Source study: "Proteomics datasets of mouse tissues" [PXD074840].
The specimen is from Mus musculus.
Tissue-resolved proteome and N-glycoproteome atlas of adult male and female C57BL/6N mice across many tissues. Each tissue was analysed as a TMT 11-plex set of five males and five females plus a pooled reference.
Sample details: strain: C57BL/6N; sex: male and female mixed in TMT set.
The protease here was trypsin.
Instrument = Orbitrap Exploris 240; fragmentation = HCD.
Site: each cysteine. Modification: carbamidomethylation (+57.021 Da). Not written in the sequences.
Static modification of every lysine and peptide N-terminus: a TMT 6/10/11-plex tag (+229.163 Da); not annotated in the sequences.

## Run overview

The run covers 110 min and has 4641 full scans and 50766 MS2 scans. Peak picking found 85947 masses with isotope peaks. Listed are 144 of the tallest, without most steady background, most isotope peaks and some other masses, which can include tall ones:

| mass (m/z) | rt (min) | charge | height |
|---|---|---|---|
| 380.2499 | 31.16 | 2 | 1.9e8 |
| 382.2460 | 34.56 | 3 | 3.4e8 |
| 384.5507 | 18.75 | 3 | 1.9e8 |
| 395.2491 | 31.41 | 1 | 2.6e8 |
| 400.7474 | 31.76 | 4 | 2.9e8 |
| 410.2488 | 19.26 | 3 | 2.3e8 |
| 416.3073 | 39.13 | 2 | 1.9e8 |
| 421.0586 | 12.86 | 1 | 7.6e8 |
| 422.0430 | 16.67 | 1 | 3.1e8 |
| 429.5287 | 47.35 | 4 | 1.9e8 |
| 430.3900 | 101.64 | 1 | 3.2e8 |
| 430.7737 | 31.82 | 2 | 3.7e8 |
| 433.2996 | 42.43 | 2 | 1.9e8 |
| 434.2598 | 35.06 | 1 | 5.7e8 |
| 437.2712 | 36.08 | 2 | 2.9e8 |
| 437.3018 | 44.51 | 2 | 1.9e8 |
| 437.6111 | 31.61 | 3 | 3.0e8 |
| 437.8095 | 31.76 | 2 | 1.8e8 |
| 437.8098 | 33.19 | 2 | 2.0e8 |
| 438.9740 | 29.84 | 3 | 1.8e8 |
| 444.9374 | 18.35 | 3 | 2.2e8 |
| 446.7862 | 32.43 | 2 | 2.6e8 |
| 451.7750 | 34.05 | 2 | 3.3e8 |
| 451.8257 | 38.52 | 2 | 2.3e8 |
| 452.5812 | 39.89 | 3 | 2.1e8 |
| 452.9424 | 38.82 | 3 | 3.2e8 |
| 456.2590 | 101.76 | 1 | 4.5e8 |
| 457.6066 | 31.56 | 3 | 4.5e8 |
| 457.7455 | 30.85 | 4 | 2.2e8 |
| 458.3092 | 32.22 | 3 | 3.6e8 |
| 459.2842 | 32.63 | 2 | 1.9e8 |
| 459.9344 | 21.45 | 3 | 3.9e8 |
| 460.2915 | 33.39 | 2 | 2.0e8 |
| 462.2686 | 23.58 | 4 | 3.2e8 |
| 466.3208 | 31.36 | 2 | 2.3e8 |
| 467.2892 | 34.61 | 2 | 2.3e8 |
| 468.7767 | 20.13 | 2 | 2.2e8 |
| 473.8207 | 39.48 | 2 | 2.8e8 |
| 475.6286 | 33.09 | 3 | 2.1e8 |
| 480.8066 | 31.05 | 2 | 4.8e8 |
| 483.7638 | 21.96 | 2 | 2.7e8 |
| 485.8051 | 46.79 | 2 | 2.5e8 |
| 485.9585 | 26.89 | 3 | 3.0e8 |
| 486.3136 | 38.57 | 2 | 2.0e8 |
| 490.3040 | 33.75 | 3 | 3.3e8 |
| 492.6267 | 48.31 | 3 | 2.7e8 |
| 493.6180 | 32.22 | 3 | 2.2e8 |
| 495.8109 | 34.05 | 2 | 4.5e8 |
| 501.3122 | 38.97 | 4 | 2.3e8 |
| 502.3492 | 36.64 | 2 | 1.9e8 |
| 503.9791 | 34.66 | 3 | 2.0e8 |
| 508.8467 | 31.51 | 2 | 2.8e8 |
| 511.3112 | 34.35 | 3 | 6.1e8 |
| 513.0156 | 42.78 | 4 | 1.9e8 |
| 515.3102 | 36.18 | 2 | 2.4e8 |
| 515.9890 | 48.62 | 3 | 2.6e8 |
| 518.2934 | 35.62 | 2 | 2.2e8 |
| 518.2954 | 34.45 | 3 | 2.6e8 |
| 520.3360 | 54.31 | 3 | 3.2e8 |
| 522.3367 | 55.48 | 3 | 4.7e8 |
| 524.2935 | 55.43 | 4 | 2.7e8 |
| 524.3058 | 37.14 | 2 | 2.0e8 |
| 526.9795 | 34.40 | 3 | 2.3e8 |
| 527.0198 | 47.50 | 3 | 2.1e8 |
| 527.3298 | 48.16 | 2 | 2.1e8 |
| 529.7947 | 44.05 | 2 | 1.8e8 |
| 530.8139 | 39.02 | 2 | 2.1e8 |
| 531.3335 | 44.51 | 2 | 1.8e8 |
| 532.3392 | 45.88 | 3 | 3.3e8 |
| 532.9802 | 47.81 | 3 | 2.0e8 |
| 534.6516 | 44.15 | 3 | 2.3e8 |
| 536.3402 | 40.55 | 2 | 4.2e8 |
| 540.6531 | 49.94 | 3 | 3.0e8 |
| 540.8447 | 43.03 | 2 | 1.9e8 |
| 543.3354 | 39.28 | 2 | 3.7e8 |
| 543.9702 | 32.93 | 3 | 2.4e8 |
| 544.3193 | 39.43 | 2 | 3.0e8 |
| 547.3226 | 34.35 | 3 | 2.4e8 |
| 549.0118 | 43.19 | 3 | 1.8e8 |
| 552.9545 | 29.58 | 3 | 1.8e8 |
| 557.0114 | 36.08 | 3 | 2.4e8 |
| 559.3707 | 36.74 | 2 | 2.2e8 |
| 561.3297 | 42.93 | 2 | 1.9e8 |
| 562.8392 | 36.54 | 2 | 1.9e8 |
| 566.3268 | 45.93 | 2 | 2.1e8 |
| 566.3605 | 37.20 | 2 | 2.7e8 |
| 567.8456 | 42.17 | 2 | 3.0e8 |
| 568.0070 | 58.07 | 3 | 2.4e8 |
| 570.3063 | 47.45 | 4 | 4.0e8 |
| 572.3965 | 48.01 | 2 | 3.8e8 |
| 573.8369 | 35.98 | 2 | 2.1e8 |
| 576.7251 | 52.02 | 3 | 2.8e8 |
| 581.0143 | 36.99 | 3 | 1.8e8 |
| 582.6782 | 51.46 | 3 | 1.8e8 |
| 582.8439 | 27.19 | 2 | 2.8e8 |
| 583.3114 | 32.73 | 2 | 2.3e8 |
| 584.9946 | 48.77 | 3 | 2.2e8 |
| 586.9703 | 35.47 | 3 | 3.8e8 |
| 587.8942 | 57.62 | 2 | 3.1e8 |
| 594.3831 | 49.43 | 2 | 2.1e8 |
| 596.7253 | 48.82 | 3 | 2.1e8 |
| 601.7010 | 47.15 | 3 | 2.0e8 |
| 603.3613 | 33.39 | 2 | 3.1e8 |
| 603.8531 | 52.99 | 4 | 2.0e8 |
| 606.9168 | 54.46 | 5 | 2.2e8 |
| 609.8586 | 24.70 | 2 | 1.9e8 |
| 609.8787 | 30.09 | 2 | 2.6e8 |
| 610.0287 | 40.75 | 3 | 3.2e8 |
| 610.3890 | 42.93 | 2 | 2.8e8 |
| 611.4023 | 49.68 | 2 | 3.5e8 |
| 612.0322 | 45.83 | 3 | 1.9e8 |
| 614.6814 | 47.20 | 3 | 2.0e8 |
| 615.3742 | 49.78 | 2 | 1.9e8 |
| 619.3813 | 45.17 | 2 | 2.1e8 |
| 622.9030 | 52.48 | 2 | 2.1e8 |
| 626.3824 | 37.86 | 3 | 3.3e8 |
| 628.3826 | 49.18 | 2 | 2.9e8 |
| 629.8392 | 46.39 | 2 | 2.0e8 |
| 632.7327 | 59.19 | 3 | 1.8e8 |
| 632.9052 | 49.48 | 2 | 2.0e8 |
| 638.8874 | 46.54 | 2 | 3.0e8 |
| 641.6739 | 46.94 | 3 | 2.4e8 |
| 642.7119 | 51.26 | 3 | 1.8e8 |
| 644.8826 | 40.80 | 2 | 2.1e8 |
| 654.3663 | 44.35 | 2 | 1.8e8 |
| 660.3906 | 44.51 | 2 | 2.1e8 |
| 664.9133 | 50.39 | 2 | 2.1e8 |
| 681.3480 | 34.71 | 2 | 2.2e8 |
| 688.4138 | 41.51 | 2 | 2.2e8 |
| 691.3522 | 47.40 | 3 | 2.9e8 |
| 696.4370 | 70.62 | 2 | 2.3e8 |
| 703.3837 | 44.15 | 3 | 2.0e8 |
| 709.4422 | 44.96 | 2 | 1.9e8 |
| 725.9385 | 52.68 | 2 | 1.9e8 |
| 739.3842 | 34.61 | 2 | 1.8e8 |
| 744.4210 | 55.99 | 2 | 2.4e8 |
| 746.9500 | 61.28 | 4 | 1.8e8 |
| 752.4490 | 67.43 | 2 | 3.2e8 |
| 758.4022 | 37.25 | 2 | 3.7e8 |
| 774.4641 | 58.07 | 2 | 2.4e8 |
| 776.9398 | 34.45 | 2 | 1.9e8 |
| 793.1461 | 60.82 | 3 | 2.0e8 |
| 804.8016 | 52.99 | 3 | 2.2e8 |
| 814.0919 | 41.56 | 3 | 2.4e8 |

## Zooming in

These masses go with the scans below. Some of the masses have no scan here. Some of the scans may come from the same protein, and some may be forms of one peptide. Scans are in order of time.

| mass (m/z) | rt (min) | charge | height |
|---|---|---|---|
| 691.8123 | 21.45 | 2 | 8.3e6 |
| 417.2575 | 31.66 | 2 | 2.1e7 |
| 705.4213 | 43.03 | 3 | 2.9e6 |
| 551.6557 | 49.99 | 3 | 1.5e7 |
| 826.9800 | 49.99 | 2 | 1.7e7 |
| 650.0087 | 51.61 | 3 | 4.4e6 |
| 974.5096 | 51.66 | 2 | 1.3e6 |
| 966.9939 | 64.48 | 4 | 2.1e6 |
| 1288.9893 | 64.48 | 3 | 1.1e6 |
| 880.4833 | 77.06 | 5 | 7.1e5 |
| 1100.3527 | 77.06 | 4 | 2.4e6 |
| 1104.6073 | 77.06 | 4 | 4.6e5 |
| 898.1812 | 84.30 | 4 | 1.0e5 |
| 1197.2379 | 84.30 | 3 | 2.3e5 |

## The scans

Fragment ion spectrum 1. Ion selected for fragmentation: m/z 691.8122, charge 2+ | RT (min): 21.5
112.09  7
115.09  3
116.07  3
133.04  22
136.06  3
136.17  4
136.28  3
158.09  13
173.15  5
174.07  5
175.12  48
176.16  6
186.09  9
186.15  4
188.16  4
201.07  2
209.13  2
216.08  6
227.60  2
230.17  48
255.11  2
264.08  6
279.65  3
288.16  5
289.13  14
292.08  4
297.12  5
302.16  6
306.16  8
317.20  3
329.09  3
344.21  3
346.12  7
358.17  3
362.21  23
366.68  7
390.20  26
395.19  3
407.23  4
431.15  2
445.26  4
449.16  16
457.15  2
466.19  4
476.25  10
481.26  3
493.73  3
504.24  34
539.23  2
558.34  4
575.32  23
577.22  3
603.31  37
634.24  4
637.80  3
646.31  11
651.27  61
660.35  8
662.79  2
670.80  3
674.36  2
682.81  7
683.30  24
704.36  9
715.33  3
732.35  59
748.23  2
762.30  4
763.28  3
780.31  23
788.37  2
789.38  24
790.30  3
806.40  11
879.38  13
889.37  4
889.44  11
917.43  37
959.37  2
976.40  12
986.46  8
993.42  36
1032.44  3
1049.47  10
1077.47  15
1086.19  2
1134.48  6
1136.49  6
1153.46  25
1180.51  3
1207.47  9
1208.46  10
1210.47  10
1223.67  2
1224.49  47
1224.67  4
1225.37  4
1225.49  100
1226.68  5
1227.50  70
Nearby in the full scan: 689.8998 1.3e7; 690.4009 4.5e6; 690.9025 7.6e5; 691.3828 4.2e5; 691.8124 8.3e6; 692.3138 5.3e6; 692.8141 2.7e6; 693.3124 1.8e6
Matched peaks:
ion	m/z
y1 +R	175.12
y2 +M	306.16
y3 +C	466.19
y5 +GQ	651.27
y6 +E	780.31
y7 +V	879.38
y8 +N	993.42
b1 +C	390.20
b2 +N	504.24
b3 +V	603.31
b4 +E	732.35
b5 +G	789.38
b6 +Q	917.43
b7 +C	1077.47
y1-NH3	158.09
y2-NH3	289.13
y3-NH3	449.16
y4-NH3	577.22
y5-NH3	634.24
y6-H2O	762.30
y6-NH3	763.28
y8-NH3	976.40
b4-NH3	715.33
a1	362.21
a2	476.25
a3	575.32
a4	704.36
a6	889.44
a7	1049.47
precursor-H2O++	682.81
precursor-NH3++	683.30
int. GQ	186.09
int. CM-CO	264.08
int. CM	292.08
int. GQC	346.12
imm R-NH3	112.09
imm C(cam)	133.04
tag ion	230.17
First choice: CNVEGQCMR, 0.99
Protein: Cadherin-16 (Cdh16, O88338)

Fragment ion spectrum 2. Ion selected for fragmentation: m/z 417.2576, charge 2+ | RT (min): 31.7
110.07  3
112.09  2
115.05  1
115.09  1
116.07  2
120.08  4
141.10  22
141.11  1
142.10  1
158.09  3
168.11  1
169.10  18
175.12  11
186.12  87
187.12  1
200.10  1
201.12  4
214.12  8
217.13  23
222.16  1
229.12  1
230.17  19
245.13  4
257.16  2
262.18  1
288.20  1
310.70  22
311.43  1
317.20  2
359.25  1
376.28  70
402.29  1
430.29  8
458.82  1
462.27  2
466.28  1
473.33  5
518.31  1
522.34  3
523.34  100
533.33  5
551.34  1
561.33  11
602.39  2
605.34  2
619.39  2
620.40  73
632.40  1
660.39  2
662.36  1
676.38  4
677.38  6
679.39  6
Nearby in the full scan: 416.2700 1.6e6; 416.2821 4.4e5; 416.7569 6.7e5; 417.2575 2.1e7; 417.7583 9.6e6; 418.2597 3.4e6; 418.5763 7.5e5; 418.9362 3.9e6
Matched peaks: no ion series assigned
First choice: not identified

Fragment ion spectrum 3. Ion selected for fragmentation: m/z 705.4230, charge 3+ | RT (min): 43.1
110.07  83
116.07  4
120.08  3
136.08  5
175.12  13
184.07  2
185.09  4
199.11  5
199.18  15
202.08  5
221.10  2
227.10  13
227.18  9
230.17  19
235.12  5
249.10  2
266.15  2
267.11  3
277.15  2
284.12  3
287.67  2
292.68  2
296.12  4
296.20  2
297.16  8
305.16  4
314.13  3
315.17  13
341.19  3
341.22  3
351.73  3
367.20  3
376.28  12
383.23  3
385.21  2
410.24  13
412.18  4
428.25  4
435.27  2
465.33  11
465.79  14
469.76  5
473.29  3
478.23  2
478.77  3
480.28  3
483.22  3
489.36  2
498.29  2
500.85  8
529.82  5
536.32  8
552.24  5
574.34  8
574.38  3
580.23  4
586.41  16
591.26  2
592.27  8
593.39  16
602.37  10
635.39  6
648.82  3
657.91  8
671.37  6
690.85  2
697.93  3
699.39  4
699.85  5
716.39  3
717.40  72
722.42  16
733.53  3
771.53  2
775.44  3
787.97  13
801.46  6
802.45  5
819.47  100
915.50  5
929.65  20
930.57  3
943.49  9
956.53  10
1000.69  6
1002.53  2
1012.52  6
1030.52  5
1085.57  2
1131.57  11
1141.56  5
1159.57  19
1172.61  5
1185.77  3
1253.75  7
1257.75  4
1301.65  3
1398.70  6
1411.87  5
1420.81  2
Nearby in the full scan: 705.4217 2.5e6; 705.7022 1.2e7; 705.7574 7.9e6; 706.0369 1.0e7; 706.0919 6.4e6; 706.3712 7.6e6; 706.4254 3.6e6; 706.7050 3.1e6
Matched peaks:
ion	m/z
y1 +K	376.28
y2 +L	489.36
y3 +P	586.41
b2++ +KD	351.73
b4 +LD	930.57
b4++	465.79
b5++ +Q	529.82
b8++ +PAD	671.37
y6-H2O++	435.27
tag ion	230.17
First choice: KDLDQPADSVPLK at M+1, 0.65
Protein: Cadherin-16 (Cdh16, O88338), if the peptide is right

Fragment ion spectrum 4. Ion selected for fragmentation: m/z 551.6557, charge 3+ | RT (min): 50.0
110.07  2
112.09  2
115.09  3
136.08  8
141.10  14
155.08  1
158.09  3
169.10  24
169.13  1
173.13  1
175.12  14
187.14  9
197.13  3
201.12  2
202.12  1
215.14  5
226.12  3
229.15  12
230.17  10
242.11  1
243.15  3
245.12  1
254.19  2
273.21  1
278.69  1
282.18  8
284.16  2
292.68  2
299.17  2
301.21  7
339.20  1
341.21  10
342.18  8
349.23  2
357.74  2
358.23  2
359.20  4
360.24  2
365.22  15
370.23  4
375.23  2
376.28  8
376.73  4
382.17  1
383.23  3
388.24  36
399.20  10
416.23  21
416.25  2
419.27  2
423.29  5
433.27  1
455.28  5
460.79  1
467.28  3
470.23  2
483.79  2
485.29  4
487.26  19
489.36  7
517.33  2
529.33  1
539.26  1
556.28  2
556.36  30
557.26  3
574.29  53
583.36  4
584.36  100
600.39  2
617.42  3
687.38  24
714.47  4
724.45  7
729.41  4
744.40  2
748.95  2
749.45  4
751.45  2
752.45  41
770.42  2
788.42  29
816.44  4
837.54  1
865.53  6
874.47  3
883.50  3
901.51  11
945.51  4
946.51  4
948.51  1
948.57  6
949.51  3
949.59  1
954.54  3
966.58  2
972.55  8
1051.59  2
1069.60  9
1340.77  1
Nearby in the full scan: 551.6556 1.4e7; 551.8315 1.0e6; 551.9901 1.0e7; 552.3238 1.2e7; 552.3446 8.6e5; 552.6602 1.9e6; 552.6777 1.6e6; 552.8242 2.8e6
Matched peaks:
ion	m/z
y1 +R	175.12
y3 +PS	359.20
y4 +G	416.23
y5 +A	487.26
y6 +S	574.29
y7 +L	687.38
y8 +T	788.42
y9 +L	901.51
y10 +A	972.55
y11 +P	1069.60
b1 +A	301.21
b2 +S	388.24
b3 +P	485.29
b4 +V	584.36
b6 +PA	752.45
b7 +L	865.53
b8 +T	966.58
y1-NH3	158.09
y2-NH3	245.12
y3-NH3	342.18
y4-NH3	399.20
y5-NH3	470.23
y6-H2O	556.28
y6-NH3	557.26
y8-H2O	770.42
y9-H2O	883.50
y10-H2O	954.54
y11-H2O	1051.59
b2-H2O	370.23
b3-H2O	467.28
b8-H2O	948.57
a1	273.21
a2	360.24
a4	556.36
a6	724.45
a7	837.54
int. PA-CO	141.10
int. GP	155.08
int. PA	169.10
int. PV-CO	169.13
int. LS-CO	173.13
int. LT-CO	187.14
int. PV	197.13
int. LS	201.12
int. LT	215.14
int. AGP	226.12
int. GPS	242.11
int. PAL	282.18
int. SPV	284.16
int. PVPA	365.22
int. PALT	383.23
imm R-NH3	112.09
tag ion	230.17
First choice: ASPVPALTLSAGPSR, 0.99
Protein: Cadherin-16 (Cdh16, O88338)

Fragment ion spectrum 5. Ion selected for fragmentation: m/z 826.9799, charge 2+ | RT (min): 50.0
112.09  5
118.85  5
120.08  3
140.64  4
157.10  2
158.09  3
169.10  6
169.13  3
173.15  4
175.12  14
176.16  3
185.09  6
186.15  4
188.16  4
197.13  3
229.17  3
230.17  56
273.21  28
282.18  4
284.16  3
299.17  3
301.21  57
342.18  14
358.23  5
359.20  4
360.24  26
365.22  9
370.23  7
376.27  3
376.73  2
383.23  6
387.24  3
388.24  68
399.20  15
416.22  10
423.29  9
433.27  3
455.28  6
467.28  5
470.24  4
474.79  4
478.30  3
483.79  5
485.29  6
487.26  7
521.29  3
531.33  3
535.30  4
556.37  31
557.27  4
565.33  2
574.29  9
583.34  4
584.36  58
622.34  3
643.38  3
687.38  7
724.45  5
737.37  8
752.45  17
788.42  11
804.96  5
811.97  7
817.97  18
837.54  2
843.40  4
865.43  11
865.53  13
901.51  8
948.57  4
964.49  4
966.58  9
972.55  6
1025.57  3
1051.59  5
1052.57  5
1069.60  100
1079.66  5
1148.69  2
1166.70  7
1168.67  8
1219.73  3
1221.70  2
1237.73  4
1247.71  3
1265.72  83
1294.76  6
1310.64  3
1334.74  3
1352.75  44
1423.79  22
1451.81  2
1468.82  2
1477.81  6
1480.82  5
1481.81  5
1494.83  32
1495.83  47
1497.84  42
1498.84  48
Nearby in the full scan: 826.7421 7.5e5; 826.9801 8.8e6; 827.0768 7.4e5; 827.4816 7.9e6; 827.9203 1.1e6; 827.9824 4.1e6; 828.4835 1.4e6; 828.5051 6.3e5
The same neutral mass as scan 4, at another charge and at about the same time. Recurring here: that scan's y4, y5, y6, y7, y8, y9, y10 and y11.
Matched peaks:
ion	m/z
y1 +R	175.12
y3 +PS	359.20
y4 +G	416.22
y5 +A	487.26
y6 +S	574.29
y7 +L	687.38
y8 +T	788.42
y9 +L	901.51
y10 +A	972.55
y11 +P	1069.60
y11++	535.30
y12 +V	1168.67
y13 +P	1265.72
y14 +S	1352.75
b1 +A	301.21
b2 +S	388.24
b3 +P	485.29
b4 +V	584.36
b6 +PA	752.45
b7 +L	865.53
b8 +T	966.58
b9 +L	1079.66
b10 +S	1166.70
b11 +A	1237.73
b12 +G	1294.76
y1-NH3	158.09
y3-NH3	342.18
y4-NH3	399.20
y5-NH3	470.24
y6-NH3	557.27
y11-H2O	1051.59
y11-NH3	1052.57
y13-H2O	1247.71
y14-H2O	1334.74
b2-H2O	370.23
b3-H2O	467.28
b8-H2O	948.57
b10-H2O	1148.69
b11-H2O	1219.73
a1	273.21
a2	360.24
a4	556.37
a6	724.45
a7	837.54
precursor-H2O++	817.97
int. SP-CO	157.10
int. PA	169.10
int. PV-CO	169.13
int. SP	185.09
int. PV	197.13
int. PAL	282.18
int. SPV	284.16
int. PVPA	365.22
int. PALT	383.23
int. PVPAL	478.30
int. PALTLS	583.34
imm R-NH3	112.09
tag ion	230.17
First choice: ASPVPALTLSAGPSR, 0.99
Protein: Cadherin-16 (Cdh16, O88338)

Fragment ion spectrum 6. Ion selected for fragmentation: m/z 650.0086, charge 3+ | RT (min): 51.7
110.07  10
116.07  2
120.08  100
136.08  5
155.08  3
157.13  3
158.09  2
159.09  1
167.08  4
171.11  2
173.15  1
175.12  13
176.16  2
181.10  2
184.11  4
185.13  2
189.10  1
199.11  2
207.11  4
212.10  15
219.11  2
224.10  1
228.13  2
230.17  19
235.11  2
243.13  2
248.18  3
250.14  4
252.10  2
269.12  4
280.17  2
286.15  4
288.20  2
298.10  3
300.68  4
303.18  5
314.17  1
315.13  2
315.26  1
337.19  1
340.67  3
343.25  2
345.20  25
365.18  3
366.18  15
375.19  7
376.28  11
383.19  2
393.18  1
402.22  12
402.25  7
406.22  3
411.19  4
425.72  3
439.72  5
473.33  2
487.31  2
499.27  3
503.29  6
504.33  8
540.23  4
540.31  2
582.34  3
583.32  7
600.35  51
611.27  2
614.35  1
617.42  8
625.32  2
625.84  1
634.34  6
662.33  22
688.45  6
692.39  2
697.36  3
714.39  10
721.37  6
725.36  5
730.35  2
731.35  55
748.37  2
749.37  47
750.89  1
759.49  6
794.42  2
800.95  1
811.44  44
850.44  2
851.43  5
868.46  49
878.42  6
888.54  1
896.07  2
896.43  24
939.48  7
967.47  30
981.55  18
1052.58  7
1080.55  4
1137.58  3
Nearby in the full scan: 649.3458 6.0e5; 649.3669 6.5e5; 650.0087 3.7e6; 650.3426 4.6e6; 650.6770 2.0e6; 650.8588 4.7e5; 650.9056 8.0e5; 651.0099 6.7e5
Matched peaks:
ion	m/z
y1 +R	175.12
y2 +Q	303.18
y3 +V	402.25
y4 +T	503.29
y5 +P	600.35
y5++	300.68
y6 +N	714.39
y7 +P	811.44
y7++	406.22
y8 +G	868.46
y9 +L	981.55
y10 +A	1052.58
b1 +N(+0.98)	345.20
b2 +G	402.22
b3 +P	499.27
b4 +Y	662.33
b5 +S	749.37
b6 +F	896.43
b7 +A	967.47
b8 +L	1080.55
b9 +G	1137.58
y1-NH3	158.09
y2-NH3	286.15
y5-H2O	582.34
y5-NH3	583.32
y6-NH3	697.36
y7-NH3	794.42
y8-NH3	851.43
b5-H2O	731.35
b6-H2O	878.42
a4	634.34
a5	721.37
a7	939.48
int. GP	155.08
int. AL-CO	157.13
int. LG	171.11
int. PT-H2O	181.10
int. PN-CO	184.11
int. AL	185.13
int. PT	199.11
int. SF-CO	207.11
int. PN	212.10
int. FA	219.11
int. VQ	228.13
int. SF	235.11
int. GPN	269.12
imm F	120.08
imm Y	136.08
tag ion	230.17
First choice: N(+0.98)GPYSFALGPNPTVQR, 0.99
Protein: Cadherin-16 (Cdh16, O88338)

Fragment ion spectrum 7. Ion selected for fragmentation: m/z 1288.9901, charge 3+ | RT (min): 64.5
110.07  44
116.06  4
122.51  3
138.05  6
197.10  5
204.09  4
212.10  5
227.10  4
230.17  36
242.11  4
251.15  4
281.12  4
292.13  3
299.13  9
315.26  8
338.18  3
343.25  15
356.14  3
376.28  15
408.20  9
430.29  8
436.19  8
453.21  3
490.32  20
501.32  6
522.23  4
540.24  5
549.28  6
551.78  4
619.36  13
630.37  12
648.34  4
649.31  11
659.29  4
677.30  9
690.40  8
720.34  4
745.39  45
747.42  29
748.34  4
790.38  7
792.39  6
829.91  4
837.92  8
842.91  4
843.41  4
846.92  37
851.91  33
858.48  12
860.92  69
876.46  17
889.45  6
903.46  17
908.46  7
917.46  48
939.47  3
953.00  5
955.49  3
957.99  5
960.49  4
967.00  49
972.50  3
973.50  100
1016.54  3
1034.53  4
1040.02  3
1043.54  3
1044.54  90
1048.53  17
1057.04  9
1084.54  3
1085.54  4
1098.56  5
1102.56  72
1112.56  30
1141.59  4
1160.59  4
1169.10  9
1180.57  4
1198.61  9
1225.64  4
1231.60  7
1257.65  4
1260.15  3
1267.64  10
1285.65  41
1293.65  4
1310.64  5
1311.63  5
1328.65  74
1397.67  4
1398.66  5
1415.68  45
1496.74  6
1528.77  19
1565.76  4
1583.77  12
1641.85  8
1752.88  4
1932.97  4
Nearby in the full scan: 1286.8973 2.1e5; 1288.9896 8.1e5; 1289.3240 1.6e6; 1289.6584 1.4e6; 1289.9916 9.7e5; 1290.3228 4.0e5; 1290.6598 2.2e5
Matched peaks:
ion	m/z
y1 +K	376.28
y2 +N	490.32
y3 +E	619.36
y4 +A	690.40
y5 +G	747.42
y6 +E	876.46
y8 +PE	1102.56
y8++	551.78
y9 +E	1231.60
y10 +P	1328.65
y11 +S	1415.68
y12 +L	1528.77
y13 +L	1641.85
b1 +L	343.25
b2 +S	430.29
b3 +A	501.32
b4 +E	630.37
b5 +D	745.39
b6 +L	858.48
b7 +D	973.50
b8 +A	1044.54
b9 +P	1141.59
b10 +G	1198.61
b11 +S	1285.65
b13 +PN	1496.74
b14 +S	1583.77
b15++ +H	860.92
b16++ +I	917.46
b17 +V	1932.97
b17++	967.00
b18++ +Y	1048.53
b19++ +Q	1112.56
b20++ +L	1169.10
b21++ +L	1225.64
y8-H2O	1084.54
y8-NH3	1085.54
y10-H2O	1310.64
y10-NH3	1311.63
y11-H2O	1397.67
y11-NH3	1398.66
y14-NH3	1752.88
b7-H2O	955.49
b11-H2O	1267.64
b14-H2O	1565.76
b15-H2O++	851.91
b16-H2O++	908.46
b17-H2O++	957.99
b18-NH3++	1040.02
b20-NH3++	1160.59
b22-H2O++	1260.15
a1	315.26
a8	1016.54
a11	1257.65
int. PN	212.10
int. PE	227.10
int. PGS	242.11
int. HI	251.15
int. SPN-H2O	281.12
int. YQ	292.13
int. SPN	299.13
int. SHI	338.18
int. EPE	356.14
int. PNSH	436.19
int. PGSPN	453.21
int. PGSPNS	540.24
int. PNSHI	549.28
int. PNSHIV	648.34
imm H	110.07
tag ion	230.17
First choice: LSAEDLDAPGSPNSHIVYQLLSPEPEEGAENK, 0.99
Protein: Cadherin-16 (Cdh16, O88338)

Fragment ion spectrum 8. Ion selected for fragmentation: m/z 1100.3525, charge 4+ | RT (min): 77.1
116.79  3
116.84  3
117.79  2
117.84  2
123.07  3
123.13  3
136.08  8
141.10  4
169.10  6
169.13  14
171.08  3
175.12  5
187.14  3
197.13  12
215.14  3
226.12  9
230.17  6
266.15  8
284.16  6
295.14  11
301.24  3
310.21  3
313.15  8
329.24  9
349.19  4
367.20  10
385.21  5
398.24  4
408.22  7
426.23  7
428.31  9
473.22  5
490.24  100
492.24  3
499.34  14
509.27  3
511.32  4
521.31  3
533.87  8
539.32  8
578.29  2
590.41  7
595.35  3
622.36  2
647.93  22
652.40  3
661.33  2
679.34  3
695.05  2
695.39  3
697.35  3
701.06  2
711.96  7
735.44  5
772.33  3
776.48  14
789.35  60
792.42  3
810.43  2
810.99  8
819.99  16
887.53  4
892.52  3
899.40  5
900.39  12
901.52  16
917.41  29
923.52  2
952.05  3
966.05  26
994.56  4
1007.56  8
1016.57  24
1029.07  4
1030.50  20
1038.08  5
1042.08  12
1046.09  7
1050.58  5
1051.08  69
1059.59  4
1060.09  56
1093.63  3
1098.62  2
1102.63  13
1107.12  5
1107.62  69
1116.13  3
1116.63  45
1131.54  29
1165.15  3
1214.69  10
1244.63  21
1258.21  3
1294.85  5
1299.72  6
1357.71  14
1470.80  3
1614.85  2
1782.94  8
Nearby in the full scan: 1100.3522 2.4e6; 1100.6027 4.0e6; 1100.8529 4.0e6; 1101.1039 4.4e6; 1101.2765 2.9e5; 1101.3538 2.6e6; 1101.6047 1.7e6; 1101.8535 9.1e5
Matched peaks:
ion	m/z
y1 +R	175.12
y4 +PMS	490.24
y7 +PSD	789.35
y8 +Q	917.41
y9 +I	1030.50
y10 +T	1131.54
y11 +L	1244.63
y12 +L	1357.71
y13 +L	1470.80
y15 +GS	1614.85
y17 +PA	1782.94
b1 +V	329.24
b2 +V	428.31
b3 +A	499.34
b6++ +PLK	533.87
b7++ +L	590.41
b8 +D	1294.85
b8++	647.93
b9++ +Q	711.96
b10++ +E	776.48
b11++ +S	819.99
b12++ +Y	901.52
b13++ +E	966.05
b14++ +T	1016.57
b15++ +S	1060.09
b16++ +I	1116.63
b17++ +P	1165.15
b18++ +V	1214.69
b19++ +S	1258.21
y4-NH3	473.22
y7-NH3	772.33
y8-H2O	899.40
y8-NH3	900.39
b11-H2O++	810.99
b12-H2O++	892.52
b14-H2O++	1007.56
b15-H2O++	1051.08
b16-H2O++	1107.62
b20-H2O++	1299.72
a1	301.24
int. AP-CO	141.10
int. AP	169.10
int. PV-CO	169.13
int. LT-CO	187.14
int. PV	197.13
int. LT	215.14
int. QP	226.12
int. PVS-H2O	266.15
int. PVS	284.16
int. QPS-H2O	295.14
int. IPV	310.21
int. QPS	313.15
int. PVST	385.21
int. IQPS	426.23
int. PAGSLL	539.32
imm Y	136.08
tag ion	230.17
First choice: VVAPLKLDQESYETSIPVSTPAGSLLLTIQPSDPMSR, 0.99
Protein: Cadherin-16 (Cdh16, O88338)

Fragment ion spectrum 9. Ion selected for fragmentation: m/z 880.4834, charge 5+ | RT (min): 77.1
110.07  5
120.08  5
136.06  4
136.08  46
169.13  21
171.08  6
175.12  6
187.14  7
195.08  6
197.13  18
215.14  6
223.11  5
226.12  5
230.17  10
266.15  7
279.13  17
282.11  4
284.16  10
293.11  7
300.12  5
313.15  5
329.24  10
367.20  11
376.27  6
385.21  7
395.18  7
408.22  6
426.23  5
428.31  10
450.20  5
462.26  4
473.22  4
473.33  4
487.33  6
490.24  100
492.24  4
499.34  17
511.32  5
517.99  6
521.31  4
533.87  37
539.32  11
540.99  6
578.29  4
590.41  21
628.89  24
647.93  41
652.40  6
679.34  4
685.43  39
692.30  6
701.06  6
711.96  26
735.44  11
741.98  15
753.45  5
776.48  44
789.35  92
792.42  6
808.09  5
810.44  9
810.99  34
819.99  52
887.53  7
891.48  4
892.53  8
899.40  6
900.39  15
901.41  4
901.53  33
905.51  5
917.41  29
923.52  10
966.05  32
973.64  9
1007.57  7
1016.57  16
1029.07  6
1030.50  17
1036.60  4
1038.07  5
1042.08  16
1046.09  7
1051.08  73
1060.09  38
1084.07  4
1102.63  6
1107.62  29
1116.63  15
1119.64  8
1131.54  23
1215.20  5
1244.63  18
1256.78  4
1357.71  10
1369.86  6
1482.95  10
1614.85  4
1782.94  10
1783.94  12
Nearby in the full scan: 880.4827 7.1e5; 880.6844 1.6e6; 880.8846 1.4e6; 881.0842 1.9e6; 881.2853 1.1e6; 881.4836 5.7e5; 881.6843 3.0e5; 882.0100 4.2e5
Same neutral mass as scan 8, in a different charge state and at about the same time. Shared peaks include that scan's y7, y8, y9, y10, y11, y12, y15 and y17.
Matched peaks:
ion	m/z
y1 +R	175.12
y4 +PMS	490.24
y6 +SD	692.30
y7 +P	789.35
y7++	395.18
y8 +Q	917.41
y9 +I	1030.50
y10 +T	1131.54
y11 +L	1244.63
y12 +L	1357.71
y15 +GSL	1614.85
y17 +PA	1782.94
y21++	1084.07
b1 +V	329.24
b2 +V	428.31
b3 +A	499.34
b6++ +PLK	533.87
b7++ +L	590.41
b8++ +D	647.93
b9++ +Q	711.96
b10++ +E	776.48
b11++ +S	819.99
b12++ +Y	901.53
b13++ +E	966.05
b14++ +T	1016.57
b15++ +S	1060.09
b16++ +I	1116.63
y4-NH3	473.22
y8-H2O	899.40
y8-NH3	900.39
y8-H2O++	450.20
b11-H2O++	810.99
b12-H2O++	892.53
b14-H2O++	1007.57
b15-H2O++	1051.08
b16-H2O++	1107.62
int. PV-CO	169.13
int. LT-CO	187.14
int. PV	197.13
int. LT	215.14
int. QP	226.12
int. PVS-H2O	266.15
int. PSD-H2O	282.11
int. PVS	284.16
int. YE	293.11
int. PSD	300.12
int. QPS	313.15
int. PVST	385.21
int. IQPS	426.23
int. PAGSLL	539.32
imm Y	136.08
tag ion	230.17
y17 isotope	1783.94
First choice: VVAPLKLDQESYETSIPVSTPAGSLLLTIQPSDPMSR, 0.99
Protein: Cadherin-16 (Cdh16, O88338)

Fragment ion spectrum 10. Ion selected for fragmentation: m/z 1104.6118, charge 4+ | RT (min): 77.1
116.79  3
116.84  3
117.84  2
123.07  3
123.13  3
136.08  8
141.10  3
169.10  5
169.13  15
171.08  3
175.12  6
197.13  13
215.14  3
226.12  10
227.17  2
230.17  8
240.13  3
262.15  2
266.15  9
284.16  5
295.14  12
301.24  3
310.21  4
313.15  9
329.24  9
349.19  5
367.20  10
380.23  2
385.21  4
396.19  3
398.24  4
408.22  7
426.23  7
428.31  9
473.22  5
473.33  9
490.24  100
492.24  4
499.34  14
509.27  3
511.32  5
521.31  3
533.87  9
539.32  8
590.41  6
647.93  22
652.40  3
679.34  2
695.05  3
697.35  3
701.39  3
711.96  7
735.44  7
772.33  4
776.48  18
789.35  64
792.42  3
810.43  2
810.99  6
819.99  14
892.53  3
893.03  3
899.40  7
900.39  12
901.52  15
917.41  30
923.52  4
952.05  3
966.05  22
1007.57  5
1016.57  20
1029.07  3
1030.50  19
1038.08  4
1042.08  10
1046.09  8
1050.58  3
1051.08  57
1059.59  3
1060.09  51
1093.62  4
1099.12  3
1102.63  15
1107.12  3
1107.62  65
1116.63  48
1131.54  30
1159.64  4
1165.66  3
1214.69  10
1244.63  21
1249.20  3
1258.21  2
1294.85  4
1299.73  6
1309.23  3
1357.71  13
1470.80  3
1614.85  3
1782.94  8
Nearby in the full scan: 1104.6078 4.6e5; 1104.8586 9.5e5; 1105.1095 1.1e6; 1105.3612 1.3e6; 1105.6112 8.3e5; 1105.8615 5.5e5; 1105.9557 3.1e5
Matched peaks:
ion	m/z
y1 +R	175.12
y2 +S	262.15
y4 +PM	490.24
y7 +PSD	789.35
y8 +Q	917.41
y9 +I	1030.50
y10 +T	1131.54
y11 +L	1244.63
y12 +L	1357.71
y13 +L	1470.80
y15 +GS	1614.85
y17 +PA	1782.94
b1 +V	329.24
b2 +V	428.31
b3 +A	499.34
b6++ +PLK	533.87
b7++ +L	590.41
b8 +D	1294.85
b8++	647.93
b9++ +Q	711.96
b10++ +E	776.48
b11++ +S	819.99
b12++ +Y	901.52
b13++ +E	966.05
b14++ +T	1016.57
b15++ +S	1060.09
b16++ +I	1116.63
y4-NH3	473.22
y7-NH3	772.33
y8-H2O	899.40
y8-NH3	900.39
b11-H2O++	810.99
b12-H2O++	892.53
b14-H2O++	1007.57
b15-H2O++	1051.08
b16-H2O++	1107.62
a1	301.24
int. AP-CO	141.10
int. AP	169.10
int. LT-H2O	197.13
int. LT	215.14
int. QP	226.12
int. LL	227.17
int. QPS-H2O	295.14
int. QPS	313.15
int. VSTP	385.21
int. IQPS	426.23
int. PAGSLL	539.32
imm Y	136.08
tag ion	230.17
b12-H2O++ isotope	893.03
First choice: VVAPLKLDQESYETSIP(+15.99)VSTPAGSLLLTIQPSDPMSR at M+1, 0.50; alternatively VVAPLKLDQESYETSIPVSTP(+15.99)AGSLLLTIQPSDPMSR at M+1, 0.40
The doubt is over which residue is modified.
Protein: Cadherin-16 (Cdh16, O88338)

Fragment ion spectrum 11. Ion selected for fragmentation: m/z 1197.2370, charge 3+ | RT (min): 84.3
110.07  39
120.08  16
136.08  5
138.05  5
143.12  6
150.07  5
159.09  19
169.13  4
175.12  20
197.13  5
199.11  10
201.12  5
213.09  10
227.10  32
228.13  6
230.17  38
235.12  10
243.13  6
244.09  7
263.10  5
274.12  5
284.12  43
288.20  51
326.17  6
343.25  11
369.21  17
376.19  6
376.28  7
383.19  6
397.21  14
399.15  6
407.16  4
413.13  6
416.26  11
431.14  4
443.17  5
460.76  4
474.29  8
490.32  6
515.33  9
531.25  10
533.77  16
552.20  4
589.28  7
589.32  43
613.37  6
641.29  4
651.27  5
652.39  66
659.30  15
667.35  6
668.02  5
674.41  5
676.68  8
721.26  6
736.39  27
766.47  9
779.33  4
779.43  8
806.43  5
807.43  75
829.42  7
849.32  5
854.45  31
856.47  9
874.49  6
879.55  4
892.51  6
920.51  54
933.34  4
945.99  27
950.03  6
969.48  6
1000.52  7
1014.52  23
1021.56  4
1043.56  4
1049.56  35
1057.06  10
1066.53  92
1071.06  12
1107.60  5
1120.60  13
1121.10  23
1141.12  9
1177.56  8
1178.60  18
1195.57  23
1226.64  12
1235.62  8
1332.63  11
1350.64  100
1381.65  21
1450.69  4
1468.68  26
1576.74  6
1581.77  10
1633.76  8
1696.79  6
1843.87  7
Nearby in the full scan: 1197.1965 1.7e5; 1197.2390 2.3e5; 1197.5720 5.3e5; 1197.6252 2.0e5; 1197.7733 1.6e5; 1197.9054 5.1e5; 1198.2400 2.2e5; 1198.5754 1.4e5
Matched peaks:
ion	m/z
y1 +R	175.12
y2 +L	288.20
y3 +Q	416.26
y4 +V	515.33
y5 +H	652.39
y7 +SD	854.45
y8 +D	969.48
y9 +P	1066.53
y9++	533.77
y10 +E	1195.57
y11 +W	1381.65
y12 +S	1468.68
y13 +L	1581.77
y14 +D	1696.79
y15 +F	1843.87
b1 +L	343.25
b2 +M	474.29
b3 +D	589.32
b4 +F	736.39
b5 +A	807.43
b6 +I	920.51
b7 +E	1049.56
b8 +E	1178.60
b9 +G	1235.62
b10 +D	1350.64
b12 +PE	1576.74
b13 +G	1633.76
y10-H2O	1177.56
y10-H2O++	589.28
b10-H2O	1332.63
a5	779.43
a6	892.51
a7	1021.56
int. PE-CO	199.11
int. LS	201.12
int. DP	213.09
int. PE	227.10
int. VQ	228.13
int. IE	243.13
int. DF	263.10
int. SW	274.12
int. PEG	284.12
int. IFD	376.19
int. PEGI	397.21
int. EGDP	399.15
int. EEGD	431.14
int. PDSDH	552.20
int. PDSDHV	651.27
int. PEGIFD	659.30
imm H	110.07
imm F	120.08
imm W	159.09
tag ion	230.17
First choice: LMDFAIEEGDPEGIFDLSWEPDSDHVQLR, 0.99
Protein: Cadherin-16 (Cdh16, O88338)

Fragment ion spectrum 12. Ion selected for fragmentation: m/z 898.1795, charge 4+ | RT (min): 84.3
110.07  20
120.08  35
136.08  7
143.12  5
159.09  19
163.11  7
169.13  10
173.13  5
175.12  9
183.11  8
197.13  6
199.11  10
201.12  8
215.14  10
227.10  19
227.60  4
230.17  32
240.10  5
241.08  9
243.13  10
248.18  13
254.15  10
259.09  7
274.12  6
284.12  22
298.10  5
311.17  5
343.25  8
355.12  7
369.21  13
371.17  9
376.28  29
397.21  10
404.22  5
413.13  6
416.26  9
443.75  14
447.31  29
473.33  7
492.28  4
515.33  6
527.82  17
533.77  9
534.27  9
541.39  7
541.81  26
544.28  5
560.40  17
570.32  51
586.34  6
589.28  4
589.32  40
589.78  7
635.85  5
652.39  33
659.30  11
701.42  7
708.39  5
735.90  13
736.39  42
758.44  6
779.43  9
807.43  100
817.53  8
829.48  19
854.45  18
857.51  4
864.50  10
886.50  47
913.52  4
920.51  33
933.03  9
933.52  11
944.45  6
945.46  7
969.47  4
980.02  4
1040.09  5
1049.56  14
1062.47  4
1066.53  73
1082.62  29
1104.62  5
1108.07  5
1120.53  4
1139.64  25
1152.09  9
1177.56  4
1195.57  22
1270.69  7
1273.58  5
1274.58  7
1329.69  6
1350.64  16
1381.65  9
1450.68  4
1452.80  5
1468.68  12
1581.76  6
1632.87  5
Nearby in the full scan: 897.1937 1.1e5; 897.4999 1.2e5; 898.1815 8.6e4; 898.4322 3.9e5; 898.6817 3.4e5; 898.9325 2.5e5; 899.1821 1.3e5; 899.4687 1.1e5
The same neutral mass as scan 11, at another charge and at about the same time. Recurring here: that scan's y7, y8, y9, y9++, y10, y11, y12 and y13.
Matched peaks:
ion	m/z
y1 +R	175.12
y3 +QL	416.26
y4 +V	515.33
y5 +H	652.39
y7 +SD	854.45
y8 +D	969.47
y9 +P	1066.53
y9++	533.77
y10 +E	1195.57
y11 +W	1381.65
y12 +S	1468.68
y13 +L	1581.76
y19++	1120.53
b1 +L	343.25
b3 +MD	589.32
b4 +F	736.39
b5 +A	807.43
b6 +I	920.51
b7 +E	1049.56
b10 +EGD	1350.64
y10-H2O	1177.56
y10-H2O++	589.28
y12-H2O	1450.68
a4	708.39
a5	779.43
int. LS-CO	173.13
int. LS-H2O	183.11
int. PE-CO	199.11
int. LS	201.12
int. IE-CO	215.14
int. PE	227.10
int. EE-H2O	241.08
int. IE	243.13
int. EE	259.09
int. SW	274.12
int. PEG	284.12
int. PEGI	397.21
int. PEGIF	544.28
int. PEGIFD	659.30
imm H	110.07
imm F	120.08
imm W	159.09
tag ion	230.17
y9++ isotope	534.27
First choice: LMDFAIEEGDPEGIFDLSWEPDSDHVQLR, 0.99
Protein: Cadherin-16 (Cdh16, O88338)

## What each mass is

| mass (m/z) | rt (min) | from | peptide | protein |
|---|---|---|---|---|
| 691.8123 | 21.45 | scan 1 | CNVEGQCMR | Cdh16 |
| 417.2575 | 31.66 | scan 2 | not assigned | - |
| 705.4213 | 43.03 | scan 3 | KDLDQPADSVPLK at M+1 (uncertain) | Cdh16, if the peptide is right |
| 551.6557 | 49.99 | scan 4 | ASPVPALTLSAGPSR | Cdh16 |
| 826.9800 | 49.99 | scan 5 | ASPVPALTLSAGPSR | Cdh16 |
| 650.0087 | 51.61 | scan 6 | N(+0.98)GPYSFALGPNPTVQR | Cdh16 |
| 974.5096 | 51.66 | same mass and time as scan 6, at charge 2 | N(+0.98)GPYSFALGPNPTVQR | Cdh16 |
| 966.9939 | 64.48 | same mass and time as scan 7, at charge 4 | LSAEDLDAPGSPNSHIVYQLLSPEPEEGAENK | Cdh16 |
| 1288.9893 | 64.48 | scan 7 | LSAEDLDAPGSPNSHIVYQLLSPEPEEGAENK | Cdh16 |
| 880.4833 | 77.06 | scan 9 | VVAPLKLDQESYETSIPVSTPAGSLLLTIQPSDPMSR | Cdh16 |
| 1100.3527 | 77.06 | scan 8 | VVAPLKLDQESYETSIPVSTPAGSLLLTIQPSDPMSR | Cdh16 |
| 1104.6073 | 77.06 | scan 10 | VVAPLKLDQESYETSIP(+15.99)VSTPAGSLLLTIQPSDPMSR at M+1 (site uncertain) | Cdh16 |
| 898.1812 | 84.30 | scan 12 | LMDFAIEEGDPEGIFDLSWEPDSDHVQLR | Cdh16 |
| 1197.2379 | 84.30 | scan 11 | LMDFAIEEGDPEGIFDLSWEPDSDHVQLR | Cdh16 |

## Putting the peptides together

- Scans 1, 4, 5, 6, 7, 8, 9, 10, 11 and 12: 6 peptides of Cadherin-16 (Cdh16, O88338). These scans cover residues 360-391, 487-515, 560-596, 661-675, 701-716 and 766-774 of its 830 residues. Scan 3 may belong here too.